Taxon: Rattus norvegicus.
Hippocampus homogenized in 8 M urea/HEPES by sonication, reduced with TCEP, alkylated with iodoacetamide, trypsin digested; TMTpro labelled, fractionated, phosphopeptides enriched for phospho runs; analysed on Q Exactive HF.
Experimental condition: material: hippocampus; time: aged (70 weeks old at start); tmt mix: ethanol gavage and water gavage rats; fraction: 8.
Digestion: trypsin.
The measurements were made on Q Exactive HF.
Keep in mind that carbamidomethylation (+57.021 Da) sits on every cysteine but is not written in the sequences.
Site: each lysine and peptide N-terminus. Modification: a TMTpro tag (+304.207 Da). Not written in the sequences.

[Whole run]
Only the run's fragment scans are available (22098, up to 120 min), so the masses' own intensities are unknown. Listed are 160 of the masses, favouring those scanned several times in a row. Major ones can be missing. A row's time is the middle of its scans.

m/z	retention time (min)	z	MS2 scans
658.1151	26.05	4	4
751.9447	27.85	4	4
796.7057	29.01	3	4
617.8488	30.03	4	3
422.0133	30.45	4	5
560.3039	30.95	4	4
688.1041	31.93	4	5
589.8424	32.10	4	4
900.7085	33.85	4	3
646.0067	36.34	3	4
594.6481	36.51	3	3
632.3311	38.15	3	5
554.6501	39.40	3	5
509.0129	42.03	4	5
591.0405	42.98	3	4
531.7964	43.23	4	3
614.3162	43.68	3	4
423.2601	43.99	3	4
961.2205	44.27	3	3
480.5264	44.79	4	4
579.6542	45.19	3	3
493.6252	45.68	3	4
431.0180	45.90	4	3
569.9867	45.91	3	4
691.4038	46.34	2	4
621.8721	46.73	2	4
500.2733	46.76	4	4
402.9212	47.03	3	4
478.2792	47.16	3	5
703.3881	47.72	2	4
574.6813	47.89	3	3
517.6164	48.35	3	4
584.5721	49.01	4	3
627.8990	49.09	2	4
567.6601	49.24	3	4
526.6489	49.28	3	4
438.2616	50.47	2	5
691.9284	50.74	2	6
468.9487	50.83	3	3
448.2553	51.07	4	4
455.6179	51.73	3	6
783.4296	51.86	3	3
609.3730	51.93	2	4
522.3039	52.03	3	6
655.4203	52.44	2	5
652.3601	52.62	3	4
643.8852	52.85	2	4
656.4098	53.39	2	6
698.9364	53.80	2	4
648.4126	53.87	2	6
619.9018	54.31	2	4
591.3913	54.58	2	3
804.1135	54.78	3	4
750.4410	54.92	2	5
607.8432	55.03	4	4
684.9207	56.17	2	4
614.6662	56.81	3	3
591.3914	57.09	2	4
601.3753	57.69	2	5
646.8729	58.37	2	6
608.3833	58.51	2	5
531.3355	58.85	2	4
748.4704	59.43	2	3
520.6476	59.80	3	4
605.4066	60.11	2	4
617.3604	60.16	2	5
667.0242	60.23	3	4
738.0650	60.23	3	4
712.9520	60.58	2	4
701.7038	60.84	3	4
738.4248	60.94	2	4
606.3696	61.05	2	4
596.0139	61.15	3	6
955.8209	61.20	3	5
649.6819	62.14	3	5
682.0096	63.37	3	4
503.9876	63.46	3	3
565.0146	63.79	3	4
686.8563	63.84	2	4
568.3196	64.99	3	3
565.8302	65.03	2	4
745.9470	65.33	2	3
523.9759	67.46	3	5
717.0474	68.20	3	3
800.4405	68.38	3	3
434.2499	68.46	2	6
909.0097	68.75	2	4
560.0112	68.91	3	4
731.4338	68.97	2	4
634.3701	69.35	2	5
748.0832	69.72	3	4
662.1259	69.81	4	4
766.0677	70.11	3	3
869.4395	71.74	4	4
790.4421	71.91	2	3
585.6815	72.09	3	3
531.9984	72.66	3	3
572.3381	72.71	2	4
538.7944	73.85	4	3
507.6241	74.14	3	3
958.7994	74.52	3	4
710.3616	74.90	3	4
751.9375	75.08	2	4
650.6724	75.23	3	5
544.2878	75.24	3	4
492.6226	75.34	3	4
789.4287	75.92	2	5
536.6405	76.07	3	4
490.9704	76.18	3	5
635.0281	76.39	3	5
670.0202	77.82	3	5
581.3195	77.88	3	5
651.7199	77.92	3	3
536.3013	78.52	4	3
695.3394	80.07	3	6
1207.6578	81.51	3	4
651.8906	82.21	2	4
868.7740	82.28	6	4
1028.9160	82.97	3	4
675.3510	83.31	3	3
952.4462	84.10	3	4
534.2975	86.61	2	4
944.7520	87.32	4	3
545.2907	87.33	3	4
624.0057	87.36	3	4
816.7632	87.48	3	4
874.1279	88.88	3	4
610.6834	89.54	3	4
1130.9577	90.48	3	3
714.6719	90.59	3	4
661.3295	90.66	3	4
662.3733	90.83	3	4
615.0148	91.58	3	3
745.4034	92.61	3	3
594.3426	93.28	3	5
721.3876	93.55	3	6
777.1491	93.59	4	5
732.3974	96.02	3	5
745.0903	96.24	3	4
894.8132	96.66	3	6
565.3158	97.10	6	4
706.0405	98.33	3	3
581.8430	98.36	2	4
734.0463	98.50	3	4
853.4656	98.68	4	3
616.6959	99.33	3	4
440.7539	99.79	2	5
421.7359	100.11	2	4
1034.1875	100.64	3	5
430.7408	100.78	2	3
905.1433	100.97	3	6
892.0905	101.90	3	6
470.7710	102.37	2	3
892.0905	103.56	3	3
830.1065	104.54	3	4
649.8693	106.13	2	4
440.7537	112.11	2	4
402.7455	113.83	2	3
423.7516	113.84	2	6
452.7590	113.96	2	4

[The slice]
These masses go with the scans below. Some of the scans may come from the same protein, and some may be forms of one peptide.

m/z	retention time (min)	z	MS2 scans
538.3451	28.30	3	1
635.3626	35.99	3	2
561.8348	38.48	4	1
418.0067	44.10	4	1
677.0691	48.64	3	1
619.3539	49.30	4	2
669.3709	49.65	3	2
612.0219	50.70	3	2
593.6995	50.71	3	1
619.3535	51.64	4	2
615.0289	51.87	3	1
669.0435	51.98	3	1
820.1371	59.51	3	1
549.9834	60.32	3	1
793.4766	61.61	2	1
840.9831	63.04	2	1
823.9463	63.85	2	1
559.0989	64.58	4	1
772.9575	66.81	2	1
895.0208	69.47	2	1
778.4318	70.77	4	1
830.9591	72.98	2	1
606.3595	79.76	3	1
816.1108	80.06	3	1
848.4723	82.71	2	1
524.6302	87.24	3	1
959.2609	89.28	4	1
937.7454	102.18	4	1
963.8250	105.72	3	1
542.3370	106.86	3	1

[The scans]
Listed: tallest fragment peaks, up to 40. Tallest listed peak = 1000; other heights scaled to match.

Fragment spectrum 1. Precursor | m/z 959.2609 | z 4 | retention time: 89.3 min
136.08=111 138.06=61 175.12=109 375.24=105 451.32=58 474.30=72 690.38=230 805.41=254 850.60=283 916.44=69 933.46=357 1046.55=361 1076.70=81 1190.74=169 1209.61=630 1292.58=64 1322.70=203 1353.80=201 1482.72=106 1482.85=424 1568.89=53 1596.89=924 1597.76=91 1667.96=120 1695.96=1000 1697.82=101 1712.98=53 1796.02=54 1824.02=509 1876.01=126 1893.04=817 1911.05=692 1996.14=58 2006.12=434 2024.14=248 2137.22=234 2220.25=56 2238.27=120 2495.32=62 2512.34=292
Putative peptide: LKPENYENVQSLLTNCIYLQDSEVTVR [0.98]
Peak annotations:
136.08 imm(Y)
175.12 y_1
375.24 y_3
474.30 y_4
690.38 y_6
805.41 y_7
850.60 b_2
916.44 y_8-NH3
933.46 y_8
1046.55 y_9
1076.70 b_4
1190.74 b_5
1209.61 y_10
1322.70 y_11
1353.80 b_6
1482.72 y_12
1482.85 b_7
1568.89 a_8
1596.89 b_8
1667.96 a_9
1695.96 b_9
1697.82 y_14
1796.02 a_10
1824.02 b_10
1893.04 b_11-H2O
1911.05 b_11
1996.14 a_12
2006.12 b_12-H2O
2024.14 b_12
2137.22 b_13
2220.25 b_14-H2O
2238.27 b_14
2495.32 b_16-NH3
2512.34 b_16

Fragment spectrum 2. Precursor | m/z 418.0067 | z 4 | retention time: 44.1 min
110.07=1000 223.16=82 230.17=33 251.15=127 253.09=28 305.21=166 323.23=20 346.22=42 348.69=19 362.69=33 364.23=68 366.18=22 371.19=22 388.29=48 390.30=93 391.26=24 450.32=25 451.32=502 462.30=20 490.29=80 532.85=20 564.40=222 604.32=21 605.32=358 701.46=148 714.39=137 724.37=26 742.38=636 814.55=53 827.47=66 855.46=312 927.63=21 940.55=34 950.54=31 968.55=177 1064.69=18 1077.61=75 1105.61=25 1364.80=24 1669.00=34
Putative peptide: NADHLLHLK [0.99]
Peak annotations:
110.07 imm(H)
223.16 HL-CO internal
251.15 HL internal
253.09 DH internal
305.21 tag ion
362.69 b_4-H2O^2
364.23 HLL internal
366.18 DHL internal
391.26 a_1
451.32 y_1
462.30 a_2
490.29 b_2
532.85 y_6^2
564.40 y_2
605.32 b_3
701.46 y_3
714.39 a_4
724.37 b_4-H2O
742.38 b_4
814.55 y_4
827.47 a_5
855.46 b_5
927.63 y_5
940.55 a_6
950.54 b_6-H2O
968.55 b_6
1064.69 y_6
1077.61 a_7
1105.61 b_7
1669.00 parent

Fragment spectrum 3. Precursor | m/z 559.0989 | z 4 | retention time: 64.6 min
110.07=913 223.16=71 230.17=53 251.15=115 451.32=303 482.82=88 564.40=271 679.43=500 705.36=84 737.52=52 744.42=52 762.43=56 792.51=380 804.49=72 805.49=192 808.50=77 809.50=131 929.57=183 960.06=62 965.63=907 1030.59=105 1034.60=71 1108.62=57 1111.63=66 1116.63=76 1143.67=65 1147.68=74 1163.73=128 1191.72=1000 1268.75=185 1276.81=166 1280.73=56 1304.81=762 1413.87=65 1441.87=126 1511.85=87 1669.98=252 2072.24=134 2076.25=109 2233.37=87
Putative peptide: KLDPELHLDIK [0.99]
Peak annotations:
110.07 imm(H)
223.16 LH-CO internal
251.15 LH internal
451.32 y_1
564.40 y_2
679.43 y_3
705.36 PELHLD internal
737.52 b_1
792.51 y_4
929.57 y_5
965.63 b_3
1163.73 a_5
1191.72 b_5
1268.75 y_8
1276.81 a_6
1304.81 b_6
1413.87 a_7
1441.87 b_7
1669.98 b_9
2233.37 parent

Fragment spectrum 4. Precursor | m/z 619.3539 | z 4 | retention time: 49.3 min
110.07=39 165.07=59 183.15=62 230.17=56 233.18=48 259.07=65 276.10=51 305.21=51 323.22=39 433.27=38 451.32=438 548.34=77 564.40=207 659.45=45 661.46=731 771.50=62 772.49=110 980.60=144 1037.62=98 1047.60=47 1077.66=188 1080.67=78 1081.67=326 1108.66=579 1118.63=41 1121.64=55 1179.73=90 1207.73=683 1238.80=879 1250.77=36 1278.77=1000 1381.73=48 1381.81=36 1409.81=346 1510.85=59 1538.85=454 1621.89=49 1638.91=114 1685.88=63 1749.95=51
Putative peptide: KQDGAVAMEM(ox)QPLK [0.98]
Peak annotations:
276.10 M(ox)Q internal
305.21 tag ion
451.32 y_1
564.40 y_2
661.46 y_3
771.50 y_4-H2O
772.49 y_4-NH3
980.60 b_3
1037.62 b_4
1080.67 a_5
1108.66 b_5
1179.73 a_6
1207.73 b_6
1250.77 a_7
1278.77 b_7
1381.81 a_8
1409.81 b_8
1510.85 a_9
1538.85 b_9
1621.89 b_10-CH4SO
1685.88 b_10
1749.95 b_11-CH4SO

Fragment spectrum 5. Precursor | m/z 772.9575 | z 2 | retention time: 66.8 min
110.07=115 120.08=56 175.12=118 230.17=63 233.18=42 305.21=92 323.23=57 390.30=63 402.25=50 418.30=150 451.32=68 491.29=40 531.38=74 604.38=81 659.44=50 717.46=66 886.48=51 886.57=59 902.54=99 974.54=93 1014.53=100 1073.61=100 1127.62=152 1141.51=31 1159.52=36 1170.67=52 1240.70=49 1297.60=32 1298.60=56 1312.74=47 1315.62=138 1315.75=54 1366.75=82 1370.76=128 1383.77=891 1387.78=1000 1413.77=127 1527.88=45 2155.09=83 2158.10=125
Putative peptide: LIQNIQENIR [0.99]
Peak annotations:
175.12 y_1
305.21 tag ion
390.30 a_1
402.25 y_3
418.30 b_1
531.38 b_2
659.44 b_3
886.48 y_7
886.57 b_5
1014.53 y_8
1127.62 y_9

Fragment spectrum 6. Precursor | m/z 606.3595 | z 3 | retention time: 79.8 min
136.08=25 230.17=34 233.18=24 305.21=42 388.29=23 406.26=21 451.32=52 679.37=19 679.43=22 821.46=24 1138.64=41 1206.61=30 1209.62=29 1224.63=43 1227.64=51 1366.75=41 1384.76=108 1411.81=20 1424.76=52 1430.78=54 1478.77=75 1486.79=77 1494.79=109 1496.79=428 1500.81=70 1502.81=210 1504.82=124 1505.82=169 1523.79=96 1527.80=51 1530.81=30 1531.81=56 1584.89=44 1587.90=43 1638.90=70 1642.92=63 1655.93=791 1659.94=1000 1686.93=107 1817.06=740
Putative peptide: none found

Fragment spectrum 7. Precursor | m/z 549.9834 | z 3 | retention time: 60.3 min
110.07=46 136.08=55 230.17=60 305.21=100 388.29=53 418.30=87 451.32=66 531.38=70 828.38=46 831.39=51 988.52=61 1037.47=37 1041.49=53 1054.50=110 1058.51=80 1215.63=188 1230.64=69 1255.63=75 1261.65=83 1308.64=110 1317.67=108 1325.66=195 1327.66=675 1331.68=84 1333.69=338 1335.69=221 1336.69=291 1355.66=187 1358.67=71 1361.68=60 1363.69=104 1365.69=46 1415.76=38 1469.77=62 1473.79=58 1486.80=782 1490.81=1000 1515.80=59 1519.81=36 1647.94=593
Putative peptide: unidentified

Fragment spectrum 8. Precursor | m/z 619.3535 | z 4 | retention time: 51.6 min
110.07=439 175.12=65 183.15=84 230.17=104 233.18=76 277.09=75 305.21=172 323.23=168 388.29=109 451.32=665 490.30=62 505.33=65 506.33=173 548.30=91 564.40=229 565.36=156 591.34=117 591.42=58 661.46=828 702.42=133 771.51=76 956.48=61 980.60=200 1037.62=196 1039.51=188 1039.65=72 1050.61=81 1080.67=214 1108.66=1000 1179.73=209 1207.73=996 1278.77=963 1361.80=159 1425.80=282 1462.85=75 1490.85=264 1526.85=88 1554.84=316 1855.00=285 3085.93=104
The same precursor as scan 4, but 2 min later. A modification may sit on another residue here, which would move the fragments between the two sites. The peaks in common include that scan's b_3, b_4, b_5, b_6, b_7, y_1, y_2 and y_3.
Putative peptide: KQDGAVAM(ox)EMQPLK [0.90]; alternatively KQDGAVAMEM(ox)QPLK [0.05]
Peak annotations under the best match:
277.09 M(ox)E internal
305.21 tag ion
451.32 y_1
564.40 y_2
661.46 y_3
771.51 y_4-H2O
980.60 b_3
1037.62 b_4
1080.67 a_5
1108.66 b_5
1179.73 a_6
1207.73 b_6
1278.77 b_7
1361.80 b_8-CH4SO
1425.80 b_8
1490.85 b_9-CH4SO
1526.85 a_9
1554.84 b_9

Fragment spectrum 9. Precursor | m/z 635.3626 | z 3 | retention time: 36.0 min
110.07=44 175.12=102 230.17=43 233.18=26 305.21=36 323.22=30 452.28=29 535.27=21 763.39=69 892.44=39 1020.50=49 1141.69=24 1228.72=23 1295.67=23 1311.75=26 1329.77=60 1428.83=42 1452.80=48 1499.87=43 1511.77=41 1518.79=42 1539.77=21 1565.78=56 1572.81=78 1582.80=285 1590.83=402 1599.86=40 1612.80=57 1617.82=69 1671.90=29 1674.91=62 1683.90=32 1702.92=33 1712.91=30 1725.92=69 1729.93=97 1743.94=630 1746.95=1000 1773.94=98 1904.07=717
Putative peptide: FKQESTVATER [0.90]
Peak annotations:
175.12 y_1
305.21 tag ion
452.28 b_1
763.39 y_7
892.44 y_8
1020.50 y_9
1141.69 b_4
1228.72 b_5
1311.75 b_6-H2O
1329.77 b_6
1428.83 b_7
1452.80 y_10
1499.87 b_8
1904.07 parent

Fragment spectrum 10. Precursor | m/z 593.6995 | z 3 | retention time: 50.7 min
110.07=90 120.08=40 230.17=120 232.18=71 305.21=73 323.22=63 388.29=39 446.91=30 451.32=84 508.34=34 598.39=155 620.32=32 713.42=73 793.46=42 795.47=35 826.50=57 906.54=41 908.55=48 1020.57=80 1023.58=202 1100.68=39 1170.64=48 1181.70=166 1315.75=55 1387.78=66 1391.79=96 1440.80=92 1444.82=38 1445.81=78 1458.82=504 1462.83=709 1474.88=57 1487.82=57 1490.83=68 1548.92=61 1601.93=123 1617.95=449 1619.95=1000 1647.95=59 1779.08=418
Putative peptide: SEKLDFK [0.90]
Peak annotations:
120.08 imm(F)
305.21 tag ion
451.32 y_1
598.39 y_2
713.42 y_3
826.50 y_4
1181.70 b_5
1779.08 parent

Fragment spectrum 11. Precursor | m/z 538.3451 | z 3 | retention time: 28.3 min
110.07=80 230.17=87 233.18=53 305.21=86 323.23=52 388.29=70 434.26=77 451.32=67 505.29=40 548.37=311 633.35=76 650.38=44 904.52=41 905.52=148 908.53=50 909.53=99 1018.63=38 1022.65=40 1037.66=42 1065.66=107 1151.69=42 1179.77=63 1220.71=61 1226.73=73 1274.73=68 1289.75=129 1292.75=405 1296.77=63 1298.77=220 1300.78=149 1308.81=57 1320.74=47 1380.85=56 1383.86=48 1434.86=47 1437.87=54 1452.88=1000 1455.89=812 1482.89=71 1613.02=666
Putative peptide: AADAKPK [0.55]
Peak annotations:
305.21 tag ion
451.32 y_1
548.37 y_2
633.35 b_4
1037.66 a_5
1065.66 b_5
1613.02 parent

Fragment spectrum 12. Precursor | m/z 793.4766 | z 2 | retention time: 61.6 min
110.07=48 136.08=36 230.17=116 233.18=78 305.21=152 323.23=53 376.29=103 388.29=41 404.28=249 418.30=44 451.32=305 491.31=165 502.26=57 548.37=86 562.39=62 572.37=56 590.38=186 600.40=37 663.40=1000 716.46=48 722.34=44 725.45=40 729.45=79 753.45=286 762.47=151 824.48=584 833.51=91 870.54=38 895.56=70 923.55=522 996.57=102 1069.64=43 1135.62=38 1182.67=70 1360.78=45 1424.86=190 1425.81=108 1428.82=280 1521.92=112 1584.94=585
Putative peptide: VSVYAVPDK [0.99]
Peak annotations:
136.08 imm(Y)
305.21 tag ion
376.29 a_1
404.28 b_1
451.32 y_1
491.31 b_2
562.39 a_3
572.37 b_3-H2O
590.38 b_3
663.40 y_3
725.45 a_4
753.45 b_4
762.47 y_4
824.48 b_5
833.51 y_5
895.56 a_6
923.55 b_6
996.57 y_6
1135.62 b_8
1182.67 y_8

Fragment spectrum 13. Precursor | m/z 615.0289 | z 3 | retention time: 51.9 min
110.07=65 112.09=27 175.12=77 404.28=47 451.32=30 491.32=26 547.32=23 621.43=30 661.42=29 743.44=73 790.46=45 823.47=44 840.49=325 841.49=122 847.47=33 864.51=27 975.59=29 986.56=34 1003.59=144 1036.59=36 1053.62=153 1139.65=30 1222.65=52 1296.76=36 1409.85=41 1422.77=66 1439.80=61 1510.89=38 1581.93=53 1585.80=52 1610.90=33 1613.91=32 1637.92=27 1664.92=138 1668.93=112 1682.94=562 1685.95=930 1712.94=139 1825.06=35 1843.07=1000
Putative peptide: VSLGEGRPPVLTASR [0.99]
Peak annotations:
112.09 imm(R-NH3)
175.12 y_1
404.28 b_1
491.32 b_2
547.32 y_5
661.42 b_4
743.44 y_7
790.46 b_5
823.47 y_8-NH3
840.49 y_8
975.59 a_7
986.56 b_7-NH3
1003.59 b_7
1036.59 y_10-NH3
1053.62 y_10
1222.65 y_12-NH3
1296.76 b_10
1409.85 b_11
1422.77 y_14-NH3
1439.80 y_14
1510.89 b_12
1581.93 b_13
1843.07 parent

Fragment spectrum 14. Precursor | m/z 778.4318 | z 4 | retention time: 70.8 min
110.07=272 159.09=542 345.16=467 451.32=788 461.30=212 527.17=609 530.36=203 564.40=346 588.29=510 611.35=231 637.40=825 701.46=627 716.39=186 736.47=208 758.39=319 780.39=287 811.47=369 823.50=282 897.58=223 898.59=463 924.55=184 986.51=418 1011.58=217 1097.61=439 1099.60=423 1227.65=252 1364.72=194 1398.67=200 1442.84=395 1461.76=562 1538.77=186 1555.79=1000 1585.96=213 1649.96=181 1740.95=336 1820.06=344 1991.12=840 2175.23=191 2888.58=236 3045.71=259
Putative peptide: VM(ox)DNLNLPKPHQIDIAVPANMR [0.90]
Peak annotations:
110.07 imm(H)
588.29 y_5
716.39 b_4-CH4SO
758.39 y_7
780.39 b_4
986.51 y_9
1099.60 y_10
1227.65 y_11
1364.72 y_12
1461.76 y_13
1585.96 b_9-CH4SO
1649.96 b_9
1820.06 b_11-CH4SO
1991.12 y_15

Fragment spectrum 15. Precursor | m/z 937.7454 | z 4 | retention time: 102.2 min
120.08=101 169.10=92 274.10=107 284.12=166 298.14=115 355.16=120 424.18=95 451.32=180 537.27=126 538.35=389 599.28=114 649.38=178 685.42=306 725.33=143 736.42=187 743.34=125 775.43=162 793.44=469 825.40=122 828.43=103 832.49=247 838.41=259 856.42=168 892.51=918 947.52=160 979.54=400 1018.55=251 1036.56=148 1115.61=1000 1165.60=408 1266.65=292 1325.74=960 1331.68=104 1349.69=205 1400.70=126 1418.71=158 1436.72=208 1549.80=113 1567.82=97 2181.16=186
Putative peptide: SVSASGVSGETTSIPGFPAEGSIPLPADFFSK [0.99]
Peak annotations:
120.08 imm(F)
169.10 PA internal
274.10 SGE internal
284.12 PAD internal
298.14 PAE internal
355.16 PAEG internal
451.32 y_1
538.35 y_2
599.28 PGFPAE internal
649.38 b_4
685.42 y_3
736.42 b_5
775.43 b_6-H2O
793.44 b_6
832.49 y_4
892.51 b_7
947.52 y_5
979.54 b_8
1018.55 y_6
1036.56 b_9
1115.61 y_7
1165.60 b_10
1266.65 b_11
1325.74 y_9
1349.69 b_12-H2O
1436.72 b_13-H2O
1549.80 b_14-H2O
1567.82 b_14
2181.16 y_18

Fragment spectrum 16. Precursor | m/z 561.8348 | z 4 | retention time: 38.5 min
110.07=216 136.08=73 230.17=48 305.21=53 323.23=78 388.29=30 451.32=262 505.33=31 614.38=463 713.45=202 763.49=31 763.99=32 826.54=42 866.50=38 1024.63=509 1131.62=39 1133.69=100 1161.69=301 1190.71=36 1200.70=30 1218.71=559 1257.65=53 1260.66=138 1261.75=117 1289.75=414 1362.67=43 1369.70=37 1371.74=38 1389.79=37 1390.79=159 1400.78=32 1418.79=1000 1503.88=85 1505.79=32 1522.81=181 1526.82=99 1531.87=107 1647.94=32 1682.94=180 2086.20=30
Putative peptide: AKTDHGAEIVYK [0.99]
Peak annotations:
110.07 imm(H)
136.08 imm(Y)
305.21 tag ion
451.32 y_1
614.38 y_2
713.45 y_3
826.54 y_4
1024.63 b_4
1133.69 a_5
1161.69 b_5
1190.71 a_6
1200.70 b_6-H2O
1218.71 b_6
1261.75 a_7
1289.75 b_7
1390.79 a_8
1400.78 b_8-H2O
1418.79 b_8
1503.88 a_9
1531.87 b_9

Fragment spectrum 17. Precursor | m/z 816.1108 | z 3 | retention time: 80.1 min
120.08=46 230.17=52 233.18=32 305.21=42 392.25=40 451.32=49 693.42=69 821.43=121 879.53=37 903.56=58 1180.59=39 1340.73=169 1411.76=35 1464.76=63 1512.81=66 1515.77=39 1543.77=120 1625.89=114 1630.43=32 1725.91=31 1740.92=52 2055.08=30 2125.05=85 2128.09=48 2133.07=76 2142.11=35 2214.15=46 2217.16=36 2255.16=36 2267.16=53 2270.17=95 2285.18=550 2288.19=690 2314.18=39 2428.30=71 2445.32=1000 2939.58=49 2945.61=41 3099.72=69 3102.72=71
Putative peptide: unidentified

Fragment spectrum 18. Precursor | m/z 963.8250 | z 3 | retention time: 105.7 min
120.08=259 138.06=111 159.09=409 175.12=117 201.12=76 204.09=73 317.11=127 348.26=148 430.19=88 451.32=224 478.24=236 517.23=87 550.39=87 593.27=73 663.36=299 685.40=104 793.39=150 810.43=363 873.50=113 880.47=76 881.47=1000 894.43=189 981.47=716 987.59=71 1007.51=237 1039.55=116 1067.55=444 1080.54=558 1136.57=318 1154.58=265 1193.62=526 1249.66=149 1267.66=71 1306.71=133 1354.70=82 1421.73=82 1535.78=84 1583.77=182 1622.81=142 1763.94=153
Putative peptide: GVSDFAWSLSNDILVSTSLDATMR [0.99]
Peak annotations:
120.08 imm(F)
159.09 imm(W)
175.12 y_1
201.12 SL internal
317.11 SND internal
430.19 LSND internal
478.24 y_4
593.27 y_5
663.36 b_4
793.39 y_7
810.43 b_5
881.47 b_6
894.43 y_8
981.47 y_9
1039.55 a_7
1067.55 b_7
1080.54 y_10
1136.57 b_8-H2O
1154.58 b_8
1193.62 y_11
1249.66 b_9-H2O
1267.66 b_9
1306.71 y_12
1354.70 b_10
1421.73 y_13
1535.78 y_14
1583.77 b_12
1622.81 y_15

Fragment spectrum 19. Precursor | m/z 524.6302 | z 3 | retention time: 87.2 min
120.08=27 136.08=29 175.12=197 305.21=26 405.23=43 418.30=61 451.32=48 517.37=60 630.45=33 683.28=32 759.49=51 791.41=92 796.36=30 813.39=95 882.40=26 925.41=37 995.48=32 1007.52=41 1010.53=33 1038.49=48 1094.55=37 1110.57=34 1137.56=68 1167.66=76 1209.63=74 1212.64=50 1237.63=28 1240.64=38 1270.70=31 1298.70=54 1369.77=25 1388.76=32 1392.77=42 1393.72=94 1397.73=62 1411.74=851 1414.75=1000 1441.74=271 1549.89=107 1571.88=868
Putative peptide: LVLELSGEMVR, carrying a sodium ion in place of a proton (+21.982 Da) at an undetermined site [0.90]
Peak annotations:
175.12 y_1
305.21 tag ion
405.23 y_3
418.30 b_1
517.37 b_2
630.45 b_3
791.41 y_7
925.41 y_8-NH3
1038.49 y_9-NH3
1137.56 y_10-NH3
1167.66 b_8
1270.70 a_9
1298.70 b_9
1571.88 parent

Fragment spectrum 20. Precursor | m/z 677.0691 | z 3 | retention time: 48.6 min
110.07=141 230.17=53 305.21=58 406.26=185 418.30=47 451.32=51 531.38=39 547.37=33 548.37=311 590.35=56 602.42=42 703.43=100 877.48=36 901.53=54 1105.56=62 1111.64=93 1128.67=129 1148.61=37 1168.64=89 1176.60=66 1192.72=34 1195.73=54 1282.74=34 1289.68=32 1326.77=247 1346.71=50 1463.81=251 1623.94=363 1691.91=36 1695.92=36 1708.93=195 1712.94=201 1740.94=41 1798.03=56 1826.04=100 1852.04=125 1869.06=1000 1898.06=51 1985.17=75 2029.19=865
Putative peptide: TPSLPTPPTREPK [0.99]
Peak annotations:
305.21 tag ion
406.26 b_1
451.32 y_1
548.37 y_2
590.35 b_3
703.43 b_4
901.53 b_6
1111.64 y_7-NH3
1128.67 y_7
1326.77 y_9
1463.81 b_11-H2O
1623.94 y_12
2029.19 parent
Likely co-fragmented peptide: IIACDGGGGALGHPK, charge 3, m/z 677.71; its peaks: b_2 531.38, b_3 602.42, b_5 877.48, b_9 1105.56, b_10 1176.60, b_11 1289.68, b_12 1346.71

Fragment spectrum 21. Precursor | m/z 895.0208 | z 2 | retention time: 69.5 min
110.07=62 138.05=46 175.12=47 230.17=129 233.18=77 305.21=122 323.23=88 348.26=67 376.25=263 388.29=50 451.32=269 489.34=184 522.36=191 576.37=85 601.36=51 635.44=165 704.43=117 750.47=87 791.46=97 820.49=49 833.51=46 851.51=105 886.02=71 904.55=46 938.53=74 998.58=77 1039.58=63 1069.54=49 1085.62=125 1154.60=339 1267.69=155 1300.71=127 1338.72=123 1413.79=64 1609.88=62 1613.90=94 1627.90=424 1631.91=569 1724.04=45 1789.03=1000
Putative peptide: AISQSFTDIAK [0.99]
Peak annotations:
305.21 tag ion
348.26 a_1
376.25 b_1
451.32 y_1
489.34 b_2
522.36 y_2
576.37 b_3
635.44 y_3
704.43 b_4
750.47 y_4
791.46 b_5
833.51 y_5-H2O
851.51 y_5
886.02 parent-H2O^2
938.53 b_6
998.58 y_6
1039.58 b_7
1085.62 y_7
1154.60 b_8
1267.69 b_9
1300.71 y_9
1338.72 b_10
1413.79 y_10
1789.03 parent

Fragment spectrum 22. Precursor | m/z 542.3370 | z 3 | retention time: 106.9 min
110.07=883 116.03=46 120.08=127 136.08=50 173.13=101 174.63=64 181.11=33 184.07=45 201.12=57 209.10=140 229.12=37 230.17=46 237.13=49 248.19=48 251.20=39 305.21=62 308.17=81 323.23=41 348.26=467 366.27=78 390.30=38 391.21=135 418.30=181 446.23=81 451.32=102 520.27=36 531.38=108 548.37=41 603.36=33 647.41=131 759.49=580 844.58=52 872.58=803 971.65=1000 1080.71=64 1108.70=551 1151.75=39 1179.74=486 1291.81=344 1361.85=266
Putative peptide: ILDLLVHAISIN [0.99]
Peak annotations:
110.07 imm(H)
116.03 y_1-NH3
173.13 IS-CO internal
181.11 HA-CO internal
201.12 IS internal
209.10 HA internal
229.12 y_2-NH3
237.13 VH internal
305.21 tag ion
308.17 VHA internal
390.30 a_1
418.30 b_1
531.38 b_2
759.49 b_4
844.58 a_5
872.58 b_5
971.65 b_6
1080.71 a_7
1108.70 b_7
1151.75 a_8
1179.74 b_8
1361.85 b_10-H2O

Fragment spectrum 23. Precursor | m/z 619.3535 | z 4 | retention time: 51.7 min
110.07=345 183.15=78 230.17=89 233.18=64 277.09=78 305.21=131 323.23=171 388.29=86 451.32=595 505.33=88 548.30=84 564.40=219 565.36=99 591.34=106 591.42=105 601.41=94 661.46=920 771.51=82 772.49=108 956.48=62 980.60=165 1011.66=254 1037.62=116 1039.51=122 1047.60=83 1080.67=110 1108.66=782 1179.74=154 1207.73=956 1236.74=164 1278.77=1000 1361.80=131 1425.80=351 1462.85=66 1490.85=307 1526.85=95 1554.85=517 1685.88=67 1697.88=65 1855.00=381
Same precursor as scan 8 and at about the same time. The peaks in common include that scan's b_5, b_6, b_7, b_8, b_9, y_1, y_2 and y_3.
Putative peptide: KQDGAVAM(ox)EMQPLK [0.65]; alternatively KQDGAVAMEM(ox)QPLK [0.35]
Peak annotations under the best match:
277.09 M(ox)E internal
305.21 tag ion
451.32 y_1
564.40 y_2
661.46 y_3
771.51 y_4-H2O
772.49 y_4-NH3
980.60 b_3
1037.62 b_4
1080.67 a_5
1108.66 b_5
1179.74 a_6
1207.73 b_6
1278.77 b_7
1361.80 b_8-CH4SO
1425.80 b_8
1490.85 b_9-CH4SO
1526.85 a_9
1554.85 b_9
1685.88 b_10

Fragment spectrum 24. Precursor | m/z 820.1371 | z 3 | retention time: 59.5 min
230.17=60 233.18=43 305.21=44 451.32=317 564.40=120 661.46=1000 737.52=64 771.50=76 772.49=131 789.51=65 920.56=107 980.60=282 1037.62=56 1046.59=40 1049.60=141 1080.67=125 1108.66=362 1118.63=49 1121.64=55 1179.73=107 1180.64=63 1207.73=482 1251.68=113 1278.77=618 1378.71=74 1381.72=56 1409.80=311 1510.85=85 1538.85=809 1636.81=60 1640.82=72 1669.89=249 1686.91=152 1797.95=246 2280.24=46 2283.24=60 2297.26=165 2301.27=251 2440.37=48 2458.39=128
Against scan 8, this peptide measures about 16.00 Da lighter. The peaks in common include scan 8's b_3, b_4, b_5, b_6, b_7, y_1, y_2 and y_3. Shifted by that mass: that scan's b_8 to 1409.80, b_9 to 1538.85.
Putative peptide: KQDGAVAMEMQPLK [0.99]
Peak annotations:
305.21 tag ion
451.32 y_1
564.40 y_2
661.46 y_3
737.52 b_1
771.50 y_4-H2O
772.49 y_4-NH3
789.51 y_4
920.56 y_5
980.60 b_3
1037.62 b_4
1049.60 y_6
1080.67 a_5
1108.66 b_5
1179.73 a_6
1180.64 y_7
1207.73 b_6
1251.68 y_8
1278.77 b_7
1409.80 b_8
1510.85 a_9
1538.85 b_9
1669.89 b_10
1797.95 b_11
2458.39 parent

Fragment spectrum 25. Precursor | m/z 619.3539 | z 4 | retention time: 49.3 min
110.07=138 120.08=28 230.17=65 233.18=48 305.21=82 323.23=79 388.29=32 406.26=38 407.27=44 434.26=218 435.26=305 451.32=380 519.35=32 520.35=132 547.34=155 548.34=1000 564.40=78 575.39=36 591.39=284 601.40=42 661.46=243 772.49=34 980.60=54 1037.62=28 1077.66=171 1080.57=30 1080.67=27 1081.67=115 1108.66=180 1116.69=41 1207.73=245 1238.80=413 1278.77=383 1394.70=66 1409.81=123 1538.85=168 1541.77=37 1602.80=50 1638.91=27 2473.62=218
Same precursor as scan 4 and at about the same time. Recurring here: that scan's b_5, b_6, b_7, b_8, b_9, y_1, y_2 and y_3.
Putative peptide: KQDGAVAMEM(ox)QPLK [0.98]
Peak annotations:
305.21 tag ion
451.32 y_1
564.40 y_2
661.46 y_3
772.49 y_4-NH3
980.60 b_3
1037.62 b_4
1080.67 a_5
1108.66 b_5
1207.73 b_6
1278.77 b_7
1409.81 b_8
1538.85 b_9

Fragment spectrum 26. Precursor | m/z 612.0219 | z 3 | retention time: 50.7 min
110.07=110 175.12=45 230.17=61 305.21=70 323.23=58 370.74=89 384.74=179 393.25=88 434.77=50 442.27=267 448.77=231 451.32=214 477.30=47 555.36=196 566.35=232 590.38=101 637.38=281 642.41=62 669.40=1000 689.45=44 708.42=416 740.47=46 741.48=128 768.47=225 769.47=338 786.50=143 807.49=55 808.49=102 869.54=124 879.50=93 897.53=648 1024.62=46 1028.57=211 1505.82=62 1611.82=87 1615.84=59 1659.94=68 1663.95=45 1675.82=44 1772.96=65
Putative peptide: HLNVQMVAADK [0.99]
Peak annotations:
110.07 imm(H)
305.21 tag ion
384.74 b_4^2
442.27 b_1
448.77 b_5^2
451.32 y_1
555.36 b_2
566.35 y_2
637.38 y_3
669.40 b_3
708.42 y_4
740.47 a_4
768.47 b_4
807.49 y_5
879.50 b_5-NH3

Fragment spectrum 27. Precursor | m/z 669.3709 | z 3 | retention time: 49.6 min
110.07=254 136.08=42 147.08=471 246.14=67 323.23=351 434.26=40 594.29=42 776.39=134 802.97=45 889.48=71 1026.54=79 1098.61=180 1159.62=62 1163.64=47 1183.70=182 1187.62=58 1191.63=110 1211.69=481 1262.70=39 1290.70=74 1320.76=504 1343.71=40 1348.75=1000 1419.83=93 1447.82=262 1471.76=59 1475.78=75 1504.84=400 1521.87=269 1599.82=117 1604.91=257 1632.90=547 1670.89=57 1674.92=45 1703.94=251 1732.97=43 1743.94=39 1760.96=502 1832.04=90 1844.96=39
Putative peptide: no peptide assigned

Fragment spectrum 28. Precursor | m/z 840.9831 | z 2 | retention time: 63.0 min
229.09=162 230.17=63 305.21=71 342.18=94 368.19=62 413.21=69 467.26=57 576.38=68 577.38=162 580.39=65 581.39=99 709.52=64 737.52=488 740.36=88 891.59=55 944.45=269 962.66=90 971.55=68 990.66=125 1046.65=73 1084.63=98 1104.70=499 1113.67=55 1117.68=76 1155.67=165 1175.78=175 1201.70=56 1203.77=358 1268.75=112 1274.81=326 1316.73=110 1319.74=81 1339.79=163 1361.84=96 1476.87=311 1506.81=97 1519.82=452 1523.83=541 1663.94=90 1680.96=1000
Putative peptide: KPGVNVASDW [0.99]
Peak annotations:
305.21 tag ion
368.19 PGVN internal
467.26 PGVNV internal
709.52 a_1
737.52 b_1
891.59 b_3
944.45 y_9
962.66 a_4
990.66 b_4
1104.70 b_5
1175.78 a_6
1203.77 b_6
1274.81 b_7
1361.84 b_8
1476.87 b_9
1680.96 parent

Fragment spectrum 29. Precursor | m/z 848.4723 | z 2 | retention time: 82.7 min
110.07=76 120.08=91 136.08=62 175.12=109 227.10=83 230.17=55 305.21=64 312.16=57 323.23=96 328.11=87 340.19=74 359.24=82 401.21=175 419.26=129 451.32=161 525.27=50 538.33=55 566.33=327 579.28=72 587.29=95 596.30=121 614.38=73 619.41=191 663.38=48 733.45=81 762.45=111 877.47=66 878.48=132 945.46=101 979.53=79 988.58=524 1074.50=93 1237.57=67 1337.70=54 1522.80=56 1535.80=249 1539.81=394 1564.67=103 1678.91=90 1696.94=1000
Putative peptide: NNTSALGFLDIAR [0.50]
Peak annotations:
120.08 imm(F)
175.12 y_1
305.21 tag ion
359.24 y_3
419.26 b_1
1337.70 b_10
Likely co-fragmented peptide: NFPVDTPDDYETQQWPER, charge 3, m/z 847.73; its peaks: y_3 401.21, b_2 566.33, y_4 587.29, b_3 663.38, b_4 762.45, b_5 877.47

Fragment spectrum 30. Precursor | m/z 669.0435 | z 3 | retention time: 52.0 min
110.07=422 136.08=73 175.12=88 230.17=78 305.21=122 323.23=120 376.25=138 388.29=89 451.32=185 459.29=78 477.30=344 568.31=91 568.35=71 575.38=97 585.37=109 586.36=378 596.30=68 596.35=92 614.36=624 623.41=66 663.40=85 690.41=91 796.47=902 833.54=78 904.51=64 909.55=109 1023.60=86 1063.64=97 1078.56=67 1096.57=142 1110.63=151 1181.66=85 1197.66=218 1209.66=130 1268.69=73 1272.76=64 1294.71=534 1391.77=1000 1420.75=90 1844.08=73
Putative peptide: ATHPPSSNLPNPLLSR [0.99]
Peak annotations:
110.07 imm(H)
175.12 y_1
305.21 tag ion
376.25 b_1
459.29 b_2-H2O
477.30 b_2
568.35 y_5-NH3
585.37 y_5
586.36 a_3
596.30 PPSSNL internal
596.35 b_3-H2O
614.36 b_3
796.47 y_7
909.55 y_8
1023.60 y_9
1078.56 b_8-H2O
1096.57 b_8
1110.63 y_10
1181.66 a_9
1197.66 y_11
1209.66 b_9
1294.71 y_12
1391.77 y_13
1420.75 b_11

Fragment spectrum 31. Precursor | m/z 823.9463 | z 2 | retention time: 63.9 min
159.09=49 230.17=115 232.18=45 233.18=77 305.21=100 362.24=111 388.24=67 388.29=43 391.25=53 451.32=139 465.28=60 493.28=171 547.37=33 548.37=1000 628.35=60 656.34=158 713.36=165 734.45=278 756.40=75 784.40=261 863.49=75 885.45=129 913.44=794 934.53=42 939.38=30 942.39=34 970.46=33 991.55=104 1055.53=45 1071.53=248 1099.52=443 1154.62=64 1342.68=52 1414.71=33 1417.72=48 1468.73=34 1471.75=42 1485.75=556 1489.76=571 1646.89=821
Putative peptide: GMYGAEWPK [0.99]
Peak annotations:
159.09 imm(W)
305.21 tag ion
362.24 b_1
451.32 y_1
465.28 a_2
493.28 b_2
548.37 y_2
628.35 a_3
656.34 b_3
713.36 b_4
734.45 y_3
756.40 a_5
784.40 b_5
863.49 y_4
885.45 a_6
913.44 b_6
934.53 y_5
991.55 y_6
1071.53 a_7
1099.52 b_7
1154.62 y_7
1646.89 parent

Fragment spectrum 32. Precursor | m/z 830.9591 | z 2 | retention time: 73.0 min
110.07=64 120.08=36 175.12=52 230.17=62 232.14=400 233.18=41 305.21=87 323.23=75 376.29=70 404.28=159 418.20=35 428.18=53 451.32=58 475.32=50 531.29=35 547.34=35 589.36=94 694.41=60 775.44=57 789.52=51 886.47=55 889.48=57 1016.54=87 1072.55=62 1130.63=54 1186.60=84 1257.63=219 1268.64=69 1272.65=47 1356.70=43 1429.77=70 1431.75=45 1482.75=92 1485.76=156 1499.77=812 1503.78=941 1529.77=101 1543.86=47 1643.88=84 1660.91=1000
Putative peptide: VANWNQIIAN(deam)GR [0.99]
Peak annotations:
175.12 y_1
232.14 y_2
305.21 tag ion
376.29 a_1
404.28 b_1
418.20 y_4
475.32 b_2
531.29 y_5
589.36 b_3
775.44 b_4
886.47 y_8
889.48 b_5
1072.55 y_9
1130.63 b_7
1186.60 y_10
1257.63 y_11
1429.77 b_10
1660.91 parent

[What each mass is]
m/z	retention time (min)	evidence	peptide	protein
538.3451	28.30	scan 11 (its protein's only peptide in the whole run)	AADAKPK (uncertain)	Peak1, if the peptide is right (rests on one peptide)
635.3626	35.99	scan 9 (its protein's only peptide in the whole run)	FKQESTVATER	Pnn (rests on one peptide)
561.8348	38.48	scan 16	AKTDHGAEIVYK	Mapt
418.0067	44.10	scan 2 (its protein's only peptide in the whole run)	NADHLLHLK	Utp4 (rests on one peptide)
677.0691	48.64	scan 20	TPSLPTPPTREPK	Mapt
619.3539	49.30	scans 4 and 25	KQDGAVAMEM(ox)QPLK	Atp2b3
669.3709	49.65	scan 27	unknown	-
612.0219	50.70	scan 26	HLNVQMVAADK	Cacnb2
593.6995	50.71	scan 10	SEKLDFK	Mapt
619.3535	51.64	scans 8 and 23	KQDGAVAM(ox)EMQPLK (site uncertain)	Atp2b3
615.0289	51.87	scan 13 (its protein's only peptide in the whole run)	VSLGEGRPPVLTASR	Armadillo repeat-containing protein 8 (A6I2D9) (rests on one peptide)
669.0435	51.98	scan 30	ATHPPSSNLPNPLLSR	Cacnb2
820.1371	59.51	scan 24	KQDGAVAMEMQPLK	Atp2b3
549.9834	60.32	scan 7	unknown	-
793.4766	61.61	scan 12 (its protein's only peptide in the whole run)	VSVYAVPDK	Erap1 (rests on one peptide)
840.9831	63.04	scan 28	KPGVNVASDW	Ganab
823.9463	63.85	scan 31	GMYGAEWPK	GLTP
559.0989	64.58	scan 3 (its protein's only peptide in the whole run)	KLDPELHLDIK	Ilf2 (rests on one peptide)
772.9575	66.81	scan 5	LIQNIQENIR	Irgm
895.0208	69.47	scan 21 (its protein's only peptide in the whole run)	AISQSFTDIAK	Plpp3 (rests on one peptide)
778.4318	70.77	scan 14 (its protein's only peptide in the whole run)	VM(ox)DNLNLPKPHQIDIAVPANMR	Ethe1 (rests on one peptide)
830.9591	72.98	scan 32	VANWNQIIAN(deam)GR	Irgm
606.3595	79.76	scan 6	unknown	-
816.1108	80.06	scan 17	unknown	-
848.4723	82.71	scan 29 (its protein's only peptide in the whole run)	NNTSALGFLDIAR (only a guess)	Carmil3, if the peptide is right (rests on one peptide)
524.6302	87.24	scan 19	LVLELSGEMVR and a sodium ion in place of a proton (+21.982 Da), position not fixed by the fragments	Ndufs2
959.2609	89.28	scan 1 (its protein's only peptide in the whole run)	LKPENYENVQSLLTNCIYLQDSEVTVR	Mpped1 (rests on one peptide)
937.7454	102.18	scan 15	SVSASGVSGETTSIPGFPAEGSIPLPADFFSK	Mapt
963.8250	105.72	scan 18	GVSDFAWSLSNDILVSTSLDATMR	Wdr13
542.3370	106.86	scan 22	ILDLLVHAISIN	Atp2b3

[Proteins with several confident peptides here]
- Scans 4, 8, 22, 23, 24 and 25: 2 peptides of Plasma membrane calcium-transporting ATPase 3 (Atp2b3, Q64568). These scans cover residues 322-335 and 508-519 of its 1258 residues.
- Scans 5 and 32: 2 peptides of Immunity-related GTPase family M protein (Irgm, Q6AYC2). These scans cover residues 208-217 and 278-289 of its 411 residues.
- Scans 10, 15, 16 and 20: 4 peptides of Microtubule-associated protein tau (Mapt, P19332). These scans cover residues 239-270, 523-535, 652-658 and 695-706 of its 752 residues.
- Scans 26 and 30: 2 peptides of Voltage-dependent L-type calcium channel subunit beta-2 (Cacnb2, Q8VGC3). These scans cover residues 414-424 and 460-475 of its 655 residues.